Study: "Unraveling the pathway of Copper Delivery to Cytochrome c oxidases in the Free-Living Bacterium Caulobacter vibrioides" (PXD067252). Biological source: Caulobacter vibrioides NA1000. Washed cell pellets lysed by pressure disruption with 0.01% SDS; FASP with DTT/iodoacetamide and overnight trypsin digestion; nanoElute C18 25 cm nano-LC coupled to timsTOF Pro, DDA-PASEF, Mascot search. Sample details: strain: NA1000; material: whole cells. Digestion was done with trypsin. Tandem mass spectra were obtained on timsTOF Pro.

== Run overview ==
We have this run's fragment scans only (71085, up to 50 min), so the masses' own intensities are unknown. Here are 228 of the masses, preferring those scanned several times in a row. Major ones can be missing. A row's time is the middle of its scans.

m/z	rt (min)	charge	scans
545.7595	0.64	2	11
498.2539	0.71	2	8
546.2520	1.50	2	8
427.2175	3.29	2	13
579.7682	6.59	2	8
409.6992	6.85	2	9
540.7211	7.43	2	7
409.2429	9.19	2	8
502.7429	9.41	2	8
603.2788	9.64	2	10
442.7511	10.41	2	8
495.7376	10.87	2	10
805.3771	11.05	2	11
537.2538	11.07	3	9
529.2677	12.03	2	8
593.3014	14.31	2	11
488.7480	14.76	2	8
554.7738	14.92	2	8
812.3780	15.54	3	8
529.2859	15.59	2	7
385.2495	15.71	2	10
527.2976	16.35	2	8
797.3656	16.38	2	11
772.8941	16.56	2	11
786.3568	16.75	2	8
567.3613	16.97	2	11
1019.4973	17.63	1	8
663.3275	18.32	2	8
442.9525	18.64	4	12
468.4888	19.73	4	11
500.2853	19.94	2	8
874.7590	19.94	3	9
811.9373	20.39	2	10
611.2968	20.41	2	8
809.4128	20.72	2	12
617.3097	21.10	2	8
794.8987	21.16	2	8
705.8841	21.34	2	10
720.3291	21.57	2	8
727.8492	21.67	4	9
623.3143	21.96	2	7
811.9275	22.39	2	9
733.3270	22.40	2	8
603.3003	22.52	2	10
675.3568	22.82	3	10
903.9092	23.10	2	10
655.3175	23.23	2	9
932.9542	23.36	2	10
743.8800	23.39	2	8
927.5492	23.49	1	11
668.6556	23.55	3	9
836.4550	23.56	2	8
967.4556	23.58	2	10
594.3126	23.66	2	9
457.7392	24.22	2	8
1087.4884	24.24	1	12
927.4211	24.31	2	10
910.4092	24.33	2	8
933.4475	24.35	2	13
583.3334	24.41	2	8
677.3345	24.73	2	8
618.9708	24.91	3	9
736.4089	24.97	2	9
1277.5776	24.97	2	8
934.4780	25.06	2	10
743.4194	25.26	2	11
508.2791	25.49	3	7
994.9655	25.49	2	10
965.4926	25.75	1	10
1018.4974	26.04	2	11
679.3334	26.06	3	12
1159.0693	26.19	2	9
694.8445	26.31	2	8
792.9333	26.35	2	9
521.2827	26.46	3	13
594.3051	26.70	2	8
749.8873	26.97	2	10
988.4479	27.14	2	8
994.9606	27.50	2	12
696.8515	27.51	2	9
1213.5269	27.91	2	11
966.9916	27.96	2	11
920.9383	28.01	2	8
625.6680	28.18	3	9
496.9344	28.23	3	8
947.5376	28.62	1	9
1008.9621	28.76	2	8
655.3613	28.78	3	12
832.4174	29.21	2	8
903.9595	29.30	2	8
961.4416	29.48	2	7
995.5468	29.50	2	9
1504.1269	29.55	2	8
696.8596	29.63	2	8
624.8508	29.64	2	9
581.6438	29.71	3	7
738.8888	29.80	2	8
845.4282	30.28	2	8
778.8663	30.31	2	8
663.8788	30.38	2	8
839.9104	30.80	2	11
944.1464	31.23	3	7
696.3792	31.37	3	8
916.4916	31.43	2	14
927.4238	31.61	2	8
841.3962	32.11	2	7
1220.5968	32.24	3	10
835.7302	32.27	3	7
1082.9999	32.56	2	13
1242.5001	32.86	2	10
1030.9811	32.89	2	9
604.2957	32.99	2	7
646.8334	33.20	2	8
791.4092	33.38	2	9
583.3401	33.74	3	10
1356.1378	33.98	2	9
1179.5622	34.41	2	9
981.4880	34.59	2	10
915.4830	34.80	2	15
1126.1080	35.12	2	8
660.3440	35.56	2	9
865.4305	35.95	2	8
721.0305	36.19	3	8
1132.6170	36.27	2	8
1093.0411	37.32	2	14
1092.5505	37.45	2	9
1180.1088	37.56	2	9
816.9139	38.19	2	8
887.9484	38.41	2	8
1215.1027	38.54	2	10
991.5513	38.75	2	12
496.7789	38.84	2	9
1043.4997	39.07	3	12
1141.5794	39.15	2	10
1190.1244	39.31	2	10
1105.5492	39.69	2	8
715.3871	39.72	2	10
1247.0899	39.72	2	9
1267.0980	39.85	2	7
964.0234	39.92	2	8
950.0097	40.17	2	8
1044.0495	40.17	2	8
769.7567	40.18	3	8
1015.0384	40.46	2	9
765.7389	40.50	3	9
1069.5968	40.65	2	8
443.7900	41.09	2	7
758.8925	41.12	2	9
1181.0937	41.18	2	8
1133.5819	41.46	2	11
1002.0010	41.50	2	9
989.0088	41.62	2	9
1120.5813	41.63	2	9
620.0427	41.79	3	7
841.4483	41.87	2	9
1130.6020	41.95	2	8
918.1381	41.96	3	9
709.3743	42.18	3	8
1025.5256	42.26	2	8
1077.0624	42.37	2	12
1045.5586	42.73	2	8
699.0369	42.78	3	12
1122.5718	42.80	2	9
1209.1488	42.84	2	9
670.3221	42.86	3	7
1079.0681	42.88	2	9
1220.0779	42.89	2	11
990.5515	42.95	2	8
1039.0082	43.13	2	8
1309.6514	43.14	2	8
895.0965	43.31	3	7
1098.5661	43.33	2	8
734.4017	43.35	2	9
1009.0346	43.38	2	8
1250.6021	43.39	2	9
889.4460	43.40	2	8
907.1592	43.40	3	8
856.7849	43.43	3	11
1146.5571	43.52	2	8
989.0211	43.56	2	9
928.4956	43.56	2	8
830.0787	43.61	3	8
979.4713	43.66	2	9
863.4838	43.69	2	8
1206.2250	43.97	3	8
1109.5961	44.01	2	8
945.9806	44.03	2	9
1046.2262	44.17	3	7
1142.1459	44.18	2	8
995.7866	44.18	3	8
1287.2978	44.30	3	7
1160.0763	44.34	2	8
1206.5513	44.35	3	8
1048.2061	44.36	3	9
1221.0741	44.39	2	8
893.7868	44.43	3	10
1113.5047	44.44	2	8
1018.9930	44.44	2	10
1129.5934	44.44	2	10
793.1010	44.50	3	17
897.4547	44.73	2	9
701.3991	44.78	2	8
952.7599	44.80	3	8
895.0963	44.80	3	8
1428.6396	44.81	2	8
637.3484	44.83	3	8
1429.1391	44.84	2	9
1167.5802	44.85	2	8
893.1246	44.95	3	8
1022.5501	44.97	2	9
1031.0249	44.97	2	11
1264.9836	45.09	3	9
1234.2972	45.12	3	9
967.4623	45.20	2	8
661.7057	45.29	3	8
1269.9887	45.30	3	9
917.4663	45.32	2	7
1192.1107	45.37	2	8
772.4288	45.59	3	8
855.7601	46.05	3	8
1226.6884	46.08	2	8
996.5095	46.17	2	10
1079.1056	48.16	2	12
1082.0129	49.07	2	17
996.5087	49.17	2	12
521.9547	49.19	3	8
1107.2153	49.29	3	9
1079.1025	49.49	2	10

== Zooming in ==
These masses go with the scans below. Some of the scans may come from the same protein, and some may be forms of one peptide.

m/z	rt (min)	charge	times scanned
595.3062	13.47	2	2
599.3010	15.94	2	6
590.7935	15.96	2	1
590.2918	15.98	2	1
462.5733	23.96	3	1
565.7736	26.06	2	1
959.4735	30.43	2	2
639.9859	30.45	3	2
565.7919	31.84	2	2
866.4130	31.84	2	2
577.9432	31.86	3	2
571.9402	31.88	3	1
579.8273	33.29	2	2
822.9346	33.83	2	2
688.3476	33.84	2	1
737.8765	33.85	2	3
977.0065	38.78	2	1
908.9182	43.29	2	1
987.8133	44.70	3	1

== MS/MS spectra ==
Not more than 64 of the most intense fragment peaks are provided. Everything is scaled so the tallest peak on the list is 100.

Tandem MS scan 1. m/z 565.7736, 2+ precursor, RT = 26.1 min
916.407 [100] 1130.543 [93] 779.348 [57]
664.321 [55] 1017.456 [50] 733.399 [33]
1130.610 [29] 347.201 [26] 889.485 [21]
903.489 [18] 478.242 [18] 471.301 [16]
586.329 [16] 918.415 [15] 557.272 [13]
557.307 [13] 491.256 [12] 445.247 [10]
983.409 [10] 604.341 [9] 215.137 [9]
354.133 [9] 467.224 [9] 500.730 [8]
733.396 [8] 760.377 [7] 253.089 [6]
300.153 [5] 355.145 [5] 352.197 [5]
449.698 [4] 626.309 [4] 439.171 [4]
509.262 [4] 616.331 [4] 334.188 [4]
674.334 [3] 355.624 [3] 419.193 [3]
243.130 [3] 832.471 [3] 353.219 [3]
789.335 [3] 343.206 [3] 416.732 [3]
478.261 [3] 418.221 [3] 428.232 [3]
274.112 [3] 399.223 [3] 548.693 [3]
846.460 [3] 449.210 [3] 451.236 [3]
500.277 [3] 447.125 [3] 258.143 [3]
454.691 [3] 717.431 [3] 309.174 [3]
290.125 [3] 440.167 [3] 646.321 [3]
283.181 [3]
Identified fragments: 215.14 -> b2, 334.19 -> b3-H2O, 347.20 -> y3, 352.20 -> b3, 439.17 -> internal HDW, 449.21 -> b4-H2O, 449.70 -> y7-H2O 2+, 467.22 -> b4, 478.24 -> y4, 664.32 -> y5, 779.35 -> y6, 916.41 -> y7, 1017.46 -> y8, 1130.54 -> parent
Call: ITHDWMATR, 0.99
Source protein: Dihydroorotase (CCNA_00392, A0A0H3C5S1)

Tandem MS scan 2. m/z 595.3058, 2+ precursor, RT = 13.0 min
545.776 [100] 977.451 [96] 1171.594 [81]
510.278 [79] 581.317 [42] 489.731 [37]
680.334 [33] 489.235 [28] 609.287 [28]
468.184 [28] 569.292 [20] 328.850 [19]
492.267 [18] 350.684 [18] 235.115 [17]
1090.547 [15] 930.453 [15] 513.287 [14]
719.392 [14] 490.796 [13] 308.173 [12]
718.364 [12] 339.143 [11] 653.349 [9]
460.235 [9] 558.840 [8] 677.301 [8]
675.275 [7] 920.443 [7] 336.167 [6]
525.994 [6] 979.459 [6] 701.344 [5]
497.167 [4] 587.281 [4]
Identified fragments: 336.17 -> internal PHT, 350.68 -> y6-H2O 2+, 489.24 -> y9 2+, 492.27 -> y4-H2O, 510.28 -> y4, 545.78 -> y10 2+, 581.32 -> y5, 609.29 -> b6, 680.33 -> b7, 701.34 -> y6-NH3, 718.36 -> y6, 920.44 -> y8, 977.45 -> y9, 1090.55 -> y10
Call: VIGSDHAPHTR, 0.50; VLGSDHAPHTR, 0.50
Source protein: Dihydroorotase (CCNA_00392, A0A0H3C5S1)

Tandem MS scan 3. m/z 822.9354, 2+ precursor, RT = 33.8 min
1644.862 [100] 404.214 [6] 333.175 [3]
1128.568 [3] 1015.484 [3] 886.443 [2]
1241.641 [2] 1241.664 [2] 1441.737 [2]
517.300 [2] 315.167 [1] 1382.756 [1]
Identified fragments: 315.17 -> y3-H2O, 333.18 -> y3, 404.21 -> y4, 517.30 -> y5, 886.44 -> b8, 1015.48 -> b9, 1128.57 -> b10, 1241.66 -> b11, 1441.74 -> b13, 1644.86 -> parent
Call: GIVVMRDDEIIAEGK, 0.90
Source protein: Dihydroorotase (CCNA_00392, A0A0H3C5S1)

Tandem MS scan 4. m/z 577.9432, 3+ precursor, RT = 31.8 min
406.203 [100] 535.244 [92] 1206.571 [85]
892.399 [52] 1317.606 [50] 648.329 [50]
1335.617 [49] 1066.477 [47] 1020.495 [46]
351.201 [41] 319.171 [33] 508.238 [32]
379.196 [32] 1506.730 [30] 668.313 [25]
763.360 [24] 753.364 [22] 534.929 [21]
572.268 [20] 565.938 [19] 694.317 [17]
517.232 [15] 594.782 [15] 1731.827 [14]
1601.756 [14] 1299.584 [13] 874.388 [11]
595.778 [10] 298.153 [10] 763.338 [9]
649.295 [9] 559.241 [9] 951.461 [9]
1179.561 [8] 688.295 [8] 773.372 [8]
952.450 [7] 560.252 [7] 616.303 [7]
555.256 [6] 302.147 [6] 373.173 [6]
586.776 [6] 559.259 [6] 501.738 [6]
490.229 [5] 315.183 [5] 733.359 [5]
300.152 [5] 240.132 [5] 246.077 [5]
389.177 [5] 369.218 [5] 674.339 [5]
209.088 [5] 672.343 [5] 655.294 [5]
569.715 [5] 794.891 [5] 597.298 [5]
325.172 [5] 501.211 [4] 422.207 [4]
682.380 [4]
Identified fragments: 209.09 -> b2-H2O, 300.15 -> internal GLE, 302.15 -> y3-NH3, 315.18 -> internal WK, 319.17 -> y3, 373.17 -> y7-H2O 2+, 379.20 -> b4-H2O, 389.18 -> y4-NH3, 406.20 -> y4, 501.74 -> y9-H2O 2+, 508.24 -> b5-H2O, 517.23 -> y5-H2O, 534.93 -> y14 3+, 535.24 -> y5, 572.27 -> parent-NH3 3+, 594.78 -> y10-H2O 2+, 648.33 -> y6, 655.29 -> b11-NH3 2+, 668.31 -> y11 2+, 694.32 -> b6-H2O, 753.36 -> y13 2+, 763.36 -> y7, 874.39 -> y8-H2O, 892.40 -> y8, 951.46 -> b8-H2O, 952.45 -> b8-NH3, 1020.50 -> y9, 1066.48 -> b9-H2O, 1179.56 -> b10-H2O, 1206.57 -> y10, 1317.61 -> y11-H2O, 1335.62 -> y11, 1731.83 -> parent
Call: EPGLEWKEDLESGSR, 0.99
Source protein: Dihydroorotase (CCNA_00392, A0A0H3C5S1)

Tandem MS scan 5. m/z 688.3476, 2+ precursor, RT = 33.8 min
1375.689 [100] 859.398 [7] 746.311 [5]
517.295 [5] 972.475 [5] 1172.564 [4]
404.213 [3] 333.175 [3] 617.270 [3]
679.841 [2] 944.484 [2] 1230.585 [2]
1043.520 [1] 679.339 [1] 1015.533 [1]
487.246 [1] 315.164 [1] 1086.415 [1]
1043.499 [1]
Compared with scan 3, the neutral mass is about 269.18 Da lighter. Shared peaks include that scan's y3, y4 and y5. Shifted by that mass: scan 3's b8 to 617.27 (b5 here), b9 to 746.31 (b6 here), b10 to 859.40 (b7 here), b11 to 972.48 (b8 here), b13 to 1172.56 (b10 here).
Identified fragments: 315.16 -> y3-H2O, 333.18 -> y3, 404.21 -> y4, 517.30 -> y5, 617.27 -> b5, 679.34 -> parent-H2O 2+, 679.84 -> parent-NH3 2+, 746.31 -> b6, 859.40 -> b7, 944.48 -> a8, 972.48 -> b8, 1043.52 -> b9, 1172.56 -> b10, 1375.69 -> parent
Call: VMRDDEIIAEGK, 0.99
Source protein: Dihydroorotase (CCNA_00392, A0A0H3C5S1)

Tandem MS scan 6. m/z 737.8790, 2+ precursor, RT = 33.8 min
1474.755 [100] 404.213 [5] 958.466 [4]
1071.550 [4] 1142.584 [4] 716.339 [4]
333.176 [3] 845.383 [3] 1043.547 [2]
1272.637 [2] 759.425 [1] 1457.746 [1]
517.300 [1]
Relative to scan 5, this peptide measures about 99.06 Da heavier. The peaks in common include scan 5's y3, y4 and y5. Shifted by that mass: that scan's b5 to 716.34 (b6 here), b6 to 845.38 (b7 here), b7 to 958.47 (b8 here), b8 to 1071.55 (b9 here), b9 to 1142.58 (b10 here).
Identified fragments: 333.18 -> y3, 404.21 -> y4, 517.30 -> y5, 716.34 -> b6, 759.43 -> y7, 845.38 -> b7, 958.47 -> b8, 1043.55 -> a9, 1071.55 -> b9, 1142.58 -> b10, 1474.76 -> parent
Call: VVMRDDEIIAEGK, 0.90
Source protein: Dihydroorotase (CCNA_00392, A0A0H3C5S1)

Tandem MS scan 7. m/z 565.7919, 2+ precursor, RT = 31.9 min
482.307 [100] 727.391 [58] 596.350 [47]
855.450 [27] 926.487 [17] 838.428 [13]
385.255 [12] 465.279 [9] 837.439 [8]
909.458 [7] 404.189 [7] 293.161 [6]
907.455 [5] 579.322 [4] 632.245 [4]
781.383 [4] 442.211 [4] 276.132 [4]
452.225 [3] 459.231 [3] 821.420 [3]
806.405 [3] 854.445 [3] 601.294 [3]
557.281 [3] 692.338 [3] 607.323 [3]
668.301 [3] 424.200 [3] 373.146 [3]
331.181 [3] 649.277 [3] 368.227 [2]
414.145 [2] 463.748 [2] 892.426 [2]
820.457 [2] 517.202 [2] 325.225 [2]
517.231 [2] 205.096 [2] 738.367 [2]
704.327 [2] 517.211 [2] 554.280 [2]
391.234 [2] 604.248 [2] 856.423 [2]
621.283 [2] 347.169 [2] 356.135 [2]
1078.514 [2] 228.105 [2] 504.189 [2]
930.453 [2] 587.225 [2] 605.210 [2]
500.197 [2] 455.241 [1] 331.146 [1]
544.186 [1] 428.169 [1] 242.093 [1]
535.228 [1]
Identified fragments: 205.10 -> b2, 276.13 -> b3, 347.17 -> internal FAQ, 368.23 -> y3-NH3, 385.26 -> y3, 404.19 -> b4, 455.24 -> y8-NH3 2+, 463.75 -> y8 2+, 465.28 -> y4-NH3, 482.31 -> y4, 535.23 -> b5, 557.28 -> parent-NH3 2+, 579.32 -> y5-NH3, 596.35 -> y5, 621.28 -> a6, 632.25 -> b6-NH3, 649.28 -> b6, 727.39 -> y6, 838.43 -> y7-NH3, 855.45 -> y7, 909.46 -> y8-NH3, 926.49 -> y8
Call: GFAQMNPPIR, 0.99
Source protein: Dihydroorotase (CCNA_00392, A0A0H3C5S1)

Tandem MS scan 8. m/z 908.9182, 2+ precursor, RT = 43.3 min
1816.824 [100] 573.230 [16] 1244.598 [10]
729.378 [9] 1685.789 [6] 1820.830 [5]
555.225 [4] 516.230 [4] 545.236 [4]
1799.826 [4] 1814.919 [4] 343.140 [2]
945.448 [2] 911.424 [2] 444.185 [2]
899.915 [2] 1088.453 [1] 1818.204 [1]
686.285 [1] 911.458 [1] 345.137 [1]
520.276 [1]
Identified fragments: 343.14 -> b3, 345.14 -> internal NTE, 444.19 -> b4, 516.23 -> internal PTTTD, 545.24 -> a5, 555.23 -> b5-H2O, 573.23 -> b5, 729.38 -> y7, 899.92 -> parent-H2O 2+, 945.45 -> y9, 1088.45 -> b10, 1244.60 -> y12, 1685.79 -> y16, 1816.82 -> parent
Call: MPNTEPTTTDPDALADK, 0.90
Source protein: Dihydroorotase (CCNA_00392, A0A0H3C5S1)

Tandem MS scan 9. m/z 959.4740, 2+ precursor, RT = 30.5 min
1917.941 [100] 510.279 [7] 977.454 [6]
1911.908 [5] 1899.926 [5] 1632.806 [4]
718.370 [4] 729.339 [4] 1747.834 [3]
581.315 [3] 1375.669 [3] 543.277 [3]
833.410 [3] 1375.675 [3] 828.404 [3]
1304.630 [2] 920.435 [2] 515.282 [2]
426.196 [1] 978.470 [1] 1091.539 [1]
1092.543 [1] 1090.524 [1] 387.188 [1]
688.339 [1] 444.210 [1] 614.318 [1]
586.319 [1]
Identified fragments: 387.19 -> b4, 426.20 -> b5-H2O, 444.21 -> b5, 510.28 -> y4, 515.28 -> a6, 543.28 -> b6, 581.32 -> y5, 586.32 -> a7, 614.32 -> b7, 688.34 -> y13 2+, 718.37 -> y6, 729.34 -> b8, 828.40 -> b9, 833.41 -> y7, 920.44 -> y8, 977.45 -> y9, 1304.63 -> y12, 1375.67 -> y13, 1632.81 -> y16, 1747.83 -> y17, 1917.94 -> parent
Call: GIDTGVADVIGSDHAPHTR, 0.99
Source protein: Dihydroorotase (CCNA_00392, A0A0H3C5S1)

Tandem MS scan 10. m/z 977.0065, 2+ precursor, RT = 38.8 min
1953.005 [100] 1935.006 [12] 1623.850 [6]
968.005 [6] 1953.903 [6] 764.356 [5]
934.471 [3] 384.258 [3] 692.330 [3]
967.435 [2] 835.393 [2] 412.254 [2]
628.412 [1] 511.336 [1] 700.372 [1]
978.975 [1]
Identified fragments: 692.33 -> b6, 764.36 -> y6, 835.39 -> y7, 934.47 -> y8, 968.01 -> parent-H2O 2+, 1623.85 -> y14, 1953.01 -> parent
Call: EVTPQHLTLVAPEAYER, 0.90
Source protein: Dihydroorotase (CCNA_00392, A0A0H3C5S1)

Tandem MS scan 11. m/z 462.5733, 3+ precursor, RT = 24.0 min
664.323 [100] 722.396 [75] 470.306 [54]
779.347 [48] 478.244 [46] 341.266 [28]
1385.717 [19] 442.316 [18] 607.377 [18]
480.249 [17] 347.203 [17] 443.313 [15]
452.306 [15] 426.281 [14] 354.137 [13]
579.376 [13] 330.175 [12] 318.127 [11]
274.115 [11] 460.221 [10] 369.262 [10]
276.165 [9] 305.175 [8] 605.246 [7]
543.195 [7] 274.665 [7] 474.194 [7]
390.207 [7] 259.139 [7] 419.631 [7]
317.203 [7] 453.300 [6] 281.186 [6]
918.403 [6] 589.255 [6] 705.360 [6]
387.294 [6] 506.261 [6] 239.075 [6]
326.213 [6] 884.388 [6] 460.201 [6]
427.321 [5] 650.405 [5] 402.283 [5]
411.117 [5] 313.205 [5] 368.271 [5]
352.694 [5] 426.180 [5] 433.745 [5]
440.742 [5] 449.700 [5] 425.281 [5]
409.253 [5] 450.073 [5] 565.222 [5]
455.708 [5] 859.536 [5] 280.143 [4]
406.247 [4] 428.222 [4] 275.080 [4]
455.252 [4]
Against scan 1, this peptide measures about 255.17 Da heavier. Recurring here: scan 1's y3, y4, y5 and y6. Moved by the same mass: scan 1's b2 to 470.31 (b4 here), b3 to 607.38 (b5 here), b4 to 722.40 (b6 here).
Identified fragments: 259.14 -> y2-NH3, 276.17 -> y2, 318.13 -> internal WM, 330.18 -> y3-NH3, 341.27 -> a3, 347.20 -> y3, 352.69 -> b6-H2O 2+, 354.14 -> internal THD, 369.26 -> b3, 442.32 -> a4, 449.70 -> y7-H2O 2+, 452.31 -> b4-H2O, 470.31 -> b4, 478.24 -> y4, 579.38 -> a5, 607.38 -> b5, 664.32 -> y5, 705.36 -> b6-NH3, 722.40 -> b6, 779.35 -> y6, 1385.72 -> parent
Call: RVITHDWMATR, 0.99
Source protein: Dihydroorotase (CCNA_00392, A0A0H3C5S1)

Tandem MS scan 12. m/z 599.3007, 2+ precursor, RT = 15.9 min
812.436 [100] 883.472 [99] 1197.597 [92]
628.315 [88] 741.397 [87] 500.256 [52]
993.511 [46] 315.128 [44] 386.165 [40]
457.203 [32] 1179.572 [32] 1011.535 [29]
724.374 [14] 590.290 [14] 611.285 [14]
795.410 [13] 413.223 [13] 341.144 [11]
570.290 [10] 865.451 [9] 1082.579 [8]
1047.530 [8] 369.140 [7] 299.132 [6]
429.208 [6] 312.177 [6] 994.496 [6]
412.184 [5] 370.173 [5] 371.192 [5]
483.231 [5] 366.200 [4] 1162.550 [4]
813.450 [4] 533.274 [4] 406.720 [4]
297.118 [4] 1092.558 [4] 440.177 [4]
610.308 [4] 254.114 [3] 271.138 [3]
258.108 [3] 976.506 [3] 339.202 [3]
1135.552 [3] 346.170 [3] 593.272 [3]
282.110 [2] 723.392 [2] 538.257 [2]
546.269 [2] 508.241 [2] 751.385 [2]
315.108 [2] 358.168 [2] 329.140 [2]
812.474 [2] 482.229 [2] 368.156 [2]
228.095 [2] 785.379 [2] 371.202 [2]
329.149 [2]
Identified fragments: 271.14 -> internal AQA, 297.12 -> b3-H2O, 312.18 -> y2, 315.13 -> b3, 358.17 -> a4, 368.16 -> b4-H2O, 369.14 -> b4-NH3, 371.20 -> y6 2+, 386.17 -> b4, 406.72 -> y7 2+, 413.22 -> y3, 429.21 -> a5, 440.18 -> b5-NH3, 457.20 -> b5, 483.23 -> y4-NH3, 500.26 -> y4, 533.27 -> y10-NH3 2+, 570.29 -> b6, 590.29 -> parent-H2O 2+, 610.31 -> y5-H2O, 611.29 -> y5-NH3, 628.32 -> y5, 723.39 -> y6-H2O, 724.37 -> y6-NH3, 741.40 -> y6, 785.38 -> b8, 795.41 -> y7-NH3, 812.44 -> y7, 883.47 -> y8, 993.51 -> y9-H2O, 994.50 -> y9-NH3, 1011.54 -> y9, 1197.60 -> parent
Call: DAQAALQSTHR, 0.99
Source protein: Dihydroorotase (CCNA_00392, A0A0H3C5S1)

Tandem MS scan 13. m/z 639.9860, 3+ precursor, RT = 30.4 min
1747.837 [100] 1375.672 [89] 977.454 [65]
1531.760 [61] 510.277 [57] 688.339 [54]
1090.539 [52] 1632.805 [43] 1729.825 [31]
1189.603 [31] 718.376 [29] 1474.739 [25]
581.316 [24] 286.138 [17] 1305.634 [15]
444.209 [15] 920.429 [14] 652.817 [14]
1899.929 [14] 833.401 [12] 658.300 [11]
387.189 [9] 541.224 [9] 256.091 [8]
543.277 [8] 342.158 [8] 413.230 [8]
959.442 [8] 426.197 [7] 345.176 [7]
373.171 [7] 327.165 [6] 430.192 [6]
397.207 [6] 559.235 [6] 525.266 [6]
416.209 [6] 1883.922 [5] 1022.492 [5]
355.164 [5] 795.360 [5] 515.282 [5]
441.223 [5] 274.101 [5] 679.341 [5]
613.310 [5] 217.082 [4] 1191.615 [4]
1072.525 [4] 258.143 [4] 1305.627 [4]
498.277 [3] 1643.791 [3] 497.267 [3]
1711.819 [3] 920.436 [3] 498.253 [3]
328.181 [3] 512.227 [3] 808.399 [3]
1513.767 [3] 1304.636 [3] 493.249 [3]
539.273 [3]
The same neutral mass as scan 9, at another charge and at about the same time. The peaks in common include scan 9's y7, y8, y9, y12, y13, y13 2+, y16 and y17.
Identified fragments: 217.08 -> internal DT, 256.09 -> internal DTG-H2O, 258.14 -> a3, 274.10 -> internal DTG, 286.14 -> b3, 373.17 -> internal DTGV, 387.19 -> b4, 413.23 -> y3, 426.20 -> b5-H2O, 444.21 -> b5, 493.25 -> y4-NH3, 510.28 -> y4, 515.28 -> a6, 525.27 -> b6-H2O, 543.28 -> b6, 581.32 -> y5, 652.82 -> y12 2+, 688.34 -> y13 2+, 718.38 -> y6, 808.40 -> y16-NH3 2+, 833.40 -> y7, 920.44 -> y8, 959.44 -> y9-H2O, 977.45 -> y9, 1072.53 -> y10-H2O, 1090.54 -> y10, 1189.60 -> y11, 1304.64 -> y12, 1375.67 -> y13, 1474.74 -> y14, 1531.76 -> y15, 1632.81 -> y16, 1729.83 -> y17-H2O, 1747.84 -> y17
Call: GIDTGVADVIGSDHAPHTR, 0.99
Source protein: Dihydroorotase (CCNA_00392, A0A0H3C5S1)

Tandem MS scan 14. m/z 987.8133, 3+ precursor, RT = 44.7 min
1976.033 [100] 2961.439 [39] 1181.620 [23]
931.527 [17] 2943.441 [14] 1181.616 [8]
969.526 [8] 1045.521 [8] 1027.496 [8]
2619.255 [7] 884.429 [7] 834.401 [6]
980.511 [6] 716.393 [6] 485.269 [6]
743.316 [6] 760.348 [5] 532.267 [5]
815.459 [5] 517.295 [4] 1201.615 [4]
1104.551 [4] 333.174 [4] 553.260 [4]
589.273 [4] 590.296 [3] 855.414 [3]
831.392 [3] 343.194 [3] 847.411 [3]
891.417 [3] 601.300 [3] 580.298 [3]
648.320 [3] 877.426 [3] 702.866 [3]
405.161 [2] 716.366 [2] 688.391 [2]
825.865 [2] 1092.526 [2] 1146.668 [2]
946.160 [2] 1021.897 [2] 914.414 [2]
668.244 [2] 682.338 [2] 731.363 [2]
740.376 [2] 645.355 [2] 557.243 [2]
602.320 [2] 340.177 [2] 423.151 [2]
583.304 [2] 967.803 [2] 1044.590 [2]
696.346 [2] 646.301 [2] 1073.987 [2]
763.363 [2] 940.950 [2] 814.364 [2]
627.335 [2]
Identified fragments: 343.19 -> b3, 485.27 -> y9 2+, 532.27 -> y4, 627.34 -> y5-H2O, 645.36 -> y5, 648.32 -> b11 2+, 696.35 -> b12-NH3 2+, 716.39 -> y6, 731.36 -> b13-H2O 2+, 740.38 -> b13 2+, 815.46 -> y7, 855.41 -> b15 2+, 969.53 -> y9, 1073.99 -> b20 2+, 1181.62 -> y11, 2619.26 -> y24, 2961.44 -> parent
Call: QTLPLEDHVDFLADDAPDPGVALELDR, 0.90
Source protein: ECF RNA polymerase sigma factor SigF (sigF, A0A0H3CCX2)
Likely co-fragmented peptide: TSSEALGNATLPFGLALADK, 2+, precursor 988.52. Ions: 333.17 -> y3, 405.16 -> b4, 517.30 -> y5, 646.30 -> b7, 760.35 -> b8, 931.53 -> y9, 1045.52 -> b11

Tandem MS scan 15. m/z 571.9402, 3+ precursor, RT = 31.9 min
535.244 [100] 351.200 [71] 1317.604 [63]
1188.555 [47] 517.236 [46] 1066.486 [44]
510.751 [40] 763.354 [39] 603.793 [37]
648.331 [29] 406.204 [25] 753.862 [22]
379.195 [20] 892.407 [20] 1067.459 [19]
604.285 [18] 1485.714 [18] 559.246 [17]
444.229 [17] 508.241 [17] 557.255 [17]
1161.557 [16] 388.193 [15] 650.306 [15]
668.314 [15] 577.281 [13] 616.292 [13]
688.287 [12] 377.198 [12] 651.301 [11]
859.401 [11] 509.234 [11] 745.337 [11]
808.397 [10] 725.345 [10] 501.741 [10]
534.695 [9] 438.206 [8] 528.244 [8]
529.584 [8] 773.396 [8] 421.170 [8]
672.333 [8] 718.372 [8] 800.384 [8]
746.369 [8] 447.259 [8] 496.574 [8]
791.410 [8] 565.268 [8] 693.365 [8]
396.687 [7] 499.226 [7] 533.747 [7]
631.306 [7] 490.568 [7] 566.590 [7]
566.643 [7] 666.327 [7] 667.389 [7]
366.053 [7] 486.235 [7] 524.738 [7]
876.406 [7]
Compared with scan 4, this peptide measures about 18.01 Da lighter. Shared peaks include scan 4's y4, y5, y6, y7, y8 and y11 2+.
Identified fragments: 379.20 -> b4, 388.19 -> y4-H2O, 406.20 -> y4, 486.24 -> internal GLEW, 501.74 -> y9-H2O 2+, 508.24 -> b5, 510.75 -> y9 2+, 517.24 -> y5-H2O, 524.74 -> b9-H2O 2+, 533.75 -> b9 2+, 535.24 -> y5, 603.79 -> y10 2+, 631.31 -> y6-NH3, 648.33 -> y6, 668.31 -> y11 2+, 745.34 -> y7-H2O, 763.35 -> y7, 892.41 -> y8, 1066.49 -> b9, 1161.56 -> b10-H2O, 1188.56 -> y10-H2O, 1317.60 -> y11-H2O
Call: [Glu->pyro-Glu]-EPGLEWKEDLESGSR, 0.70
Source protein: Dihydroorotase (CCNA_00392, A0A0H3C5S1), if the peptide is right

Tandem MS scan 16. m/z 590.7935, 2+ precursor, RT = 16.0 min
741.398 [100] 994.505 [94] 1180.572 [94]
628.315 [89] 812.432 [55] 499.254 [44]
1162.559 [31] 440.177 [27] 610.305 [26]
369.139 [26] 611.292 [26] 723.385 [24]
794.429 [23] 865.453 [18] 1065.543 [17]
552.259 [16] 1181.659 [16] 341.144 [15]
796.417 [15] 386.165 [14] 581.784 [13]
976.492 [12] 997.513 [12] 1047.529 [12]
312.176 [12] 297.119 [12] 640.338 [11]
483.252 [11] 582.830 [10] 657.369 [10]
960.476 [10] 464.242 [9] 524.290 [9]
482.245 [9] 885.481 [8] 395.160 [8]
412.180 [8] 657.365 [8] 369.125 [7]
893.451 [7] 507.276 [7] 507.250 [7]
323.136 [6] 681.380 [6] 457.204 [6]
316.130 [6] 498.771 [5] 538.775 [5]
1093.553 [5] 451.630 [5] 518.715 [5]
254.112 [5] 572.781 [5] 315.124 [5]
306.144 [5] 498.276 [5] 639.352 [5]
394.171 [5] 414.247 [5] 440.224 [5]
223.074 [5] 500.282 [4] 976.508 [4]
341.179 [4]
Identified fragments: 254.11 -> internal AQ[Ammonia-loss]A, 306.14 -> y5-NH3 2+, 312.18 -> y2, 341.14 -> a4, 369.14 -> b4, 412.18 -> a5, 440.18 -> b5, 482.25 -> y4-H2O, 581.78 -> parent-H2O 2+, 610.31 -> y5-H2O, 611.29 -> y5-NH3, 628.32 -> y5, 723.39 -> y6-H2O, 741.40 -> y6, 794.43 -> y7-H2O, 812.43 -> y7, 976.49 -> y9-H2O, 994.51 -> y9, 1047.53 -> y10-H2O, 1065.54 -> y10, 1180.57 -> parent
Call: DAQ[Ammonia-loss]AALQSTHR, 0.25
Source protein: Dihydroorotase (CCNA_00392, A0A0H3C5S1), if the peptide is right

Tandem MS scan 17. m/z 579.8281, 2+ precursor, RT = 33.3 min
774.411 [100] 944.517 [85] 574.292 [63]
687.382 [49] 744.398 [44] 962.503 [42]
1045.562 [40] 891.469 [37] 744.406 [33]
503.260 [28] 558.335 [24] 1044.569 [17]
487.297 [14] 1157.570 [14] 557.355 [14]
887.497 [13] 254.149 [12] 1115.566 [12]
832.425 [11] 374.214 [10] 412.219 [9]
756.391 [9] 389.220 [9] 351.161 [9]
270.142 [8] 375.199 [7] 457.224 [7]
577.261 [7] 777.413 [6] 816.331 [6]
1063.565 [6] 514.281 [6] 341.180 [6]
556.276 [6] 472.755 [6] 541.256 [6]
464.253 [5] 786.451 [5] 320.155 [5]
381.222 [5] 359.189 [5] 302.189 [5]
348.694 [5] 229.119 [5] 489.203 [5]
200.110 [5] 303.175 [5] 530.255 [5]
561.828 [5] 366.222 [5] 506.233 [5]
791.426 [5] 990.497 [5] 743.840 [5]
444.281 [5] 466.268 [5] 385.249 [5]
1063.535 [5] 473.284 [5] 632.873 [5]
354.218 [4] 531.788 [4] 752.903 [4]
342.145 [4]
Identified fragments: 254.15 -> b3-H2O, 303.18 -> y3, 374.21 -> y4, 385.25 -> b4, 464.25 -> y10-NH3 2+, 472.76 -> y10 2+, 503.26 -> y5, 514.28 -> y11-H2O 2+, 556.28 -> y6-H2O, 574.29 -> y6, 687.38 -> y7, 756.39 -> y8-H2O, 774.41 -> y8, 887.50 -> y9, 944.52 -> y10, 1045.56 -> y11
Call: LTGLSLAEAGAR, 0.99
Source protein: ECF RNA polymerase sigma factor SigF (sigF, A0A0H3CCX2)

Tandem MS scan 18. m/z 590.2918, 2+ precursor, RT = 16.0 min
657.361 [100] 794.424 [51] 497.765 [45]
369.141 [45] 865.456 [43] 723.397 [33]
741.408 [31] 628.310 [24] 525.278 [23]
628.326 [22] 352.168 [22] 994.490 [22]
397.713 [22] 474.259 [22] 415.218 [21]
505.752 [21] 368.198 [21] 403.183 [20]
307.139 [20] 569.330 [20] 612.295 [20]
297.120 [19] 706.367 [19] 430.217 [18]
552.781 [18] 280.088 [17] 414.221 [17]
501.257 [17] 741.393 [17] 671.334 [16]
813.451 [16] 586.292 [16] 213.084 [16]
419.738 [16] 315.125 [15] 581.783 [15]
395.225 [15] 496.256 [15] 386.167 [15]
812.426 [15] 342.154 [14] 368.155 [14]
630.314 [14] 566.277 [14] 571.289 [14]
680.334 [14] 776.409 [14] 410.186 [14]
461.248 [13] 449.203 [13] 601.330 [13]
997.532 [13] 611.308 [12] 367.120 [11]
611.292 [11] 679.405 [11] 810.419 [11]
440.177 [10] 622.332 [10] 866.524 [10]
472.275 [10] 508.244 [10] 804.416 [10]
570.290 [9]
Identified fragments: nothing assigned
Call: no peptide assigned

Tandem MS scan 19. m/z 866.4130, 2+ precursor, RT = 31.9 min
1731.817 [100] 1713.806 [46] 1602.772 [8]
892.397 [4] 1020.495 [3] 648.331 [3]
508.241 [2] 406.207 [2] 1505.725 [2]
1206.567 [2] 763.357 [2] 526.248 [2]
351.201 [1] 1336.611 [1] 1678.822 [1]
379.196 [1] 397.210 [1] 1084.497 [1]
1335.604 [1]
The same neutral mass as scan 4, at another charge and at about the same time. Shared peaks include scan 4's y4, y6, y7, y8, y9, y10 and y11.
Identified fragments: 379.20 -> b4-H2O, 397.21 -> b4, 406.21 -> y4, 508.24 -> b5-H2O, 526.25 -> b5, 648.33 -> y6, 763.36 -> y7, 892.40 -> y8, 1020.50 -> y9, 1084.50 -> b9, 1206.57 -> y10, 1335.60 -> y11, 1336.61 -> y11 iso1, 1505.73 -> y13, 1602.77 -> y14, 1731.82 -> parent
Call: EPGLEWKEDLESGSR, 0.99
Source protein: Dihydroorotase (CCNA_00392, A0A0H3C5S1)

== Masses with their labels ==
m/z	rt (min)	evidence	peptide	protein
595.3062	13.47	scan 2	VIGSDHAPHTR (I or L uncertain)	Dihydroorotase (A0A0H3C5S1)
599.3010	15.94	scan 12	DAQAALQSTHR	Dihydroorotase (A0A0H3C5S1)
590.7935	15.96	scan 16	DAQ[Ammonia-loss]AALQSTHR (only a guess)	Dihydroorotase (A0A0H3C5S1), if the peptide is right
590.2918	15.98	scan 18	unknown	-
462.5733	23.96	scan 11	RVITHDWMATR	Dihydroorotase (A0A0H3C5S1)
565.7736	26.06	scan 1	ITHDWMATR	Dihydroorotase (A0A0H3C5S1)
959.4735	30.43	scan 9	GIDTGVADVIGSDHAPHTR	Dihydroorotase (A0A0H3C5S1)
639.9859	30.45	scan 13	GIDTGVADVIGSDHAPHTR	Dihydroorotase (A0A0H3C5S1)
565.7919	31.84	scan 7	GFAQMNPPIR	Dihydroorotase (A0A0H3C5S1)
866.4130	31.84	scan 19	EPGLEWKEDLESGSR	Dihydroorotase (A0A0H3C5S1)
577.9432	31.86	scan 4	EPGLEWKEDLESGSR	Dihydroorotase (A0A0H3C5S1)
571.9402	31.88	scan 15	[Glu->pyro-Glu]-EPGLEWKEDLESGSR (uncertain)	Dihydroorotase (A0A0H3C5S1), if the peptide is right
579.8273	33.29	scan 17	LTGLSLAEAGAR	sigF
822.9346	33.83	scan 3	GIVVMRDDEIIAEGK	Dihydroorotase (A0A0H3C5S1)
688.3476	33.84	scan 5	VMRDDEIIAEGK	Dihydroorotase (A0A0H3C5S1)
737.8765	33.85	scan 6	VVMRDDEIIAEGK	Dihydroorotase (A0A0H3C5S1)
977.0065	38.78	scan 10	EVTPQHLTLVAPEAYER	Dihydroorotase (A0A0H3C5S1)
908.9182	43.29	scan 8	MPNTEPTTTDPDALADK	Dihydroorotase (A0A0H3C5S1)
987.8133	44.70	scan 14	QTLPLEDHVDFLADDAPDPGVALELDR	sigF

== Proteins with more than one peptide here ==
- Scans 1, 2, 3, 4, 5, 6, 7, 8, 9, 10, 11, 12, 13 and 19: 12 peptides of Dihydroorotase (CCNA_00392, A0A0H3C5S1). These scans cover residues 67-81, 94-110, 208-218, 254-270, 273-282, 293-311, 386-396 and 418-432 of its 444 residues. Scans 15 and 16 may belong here too.
- Scans 14 and 17: 2 peptides of ECF RNA polymerase sigma factor SigF (sigF, A0A0H3CCX2). These scans cover residues 96-122 and 140-151 of its 179 residues.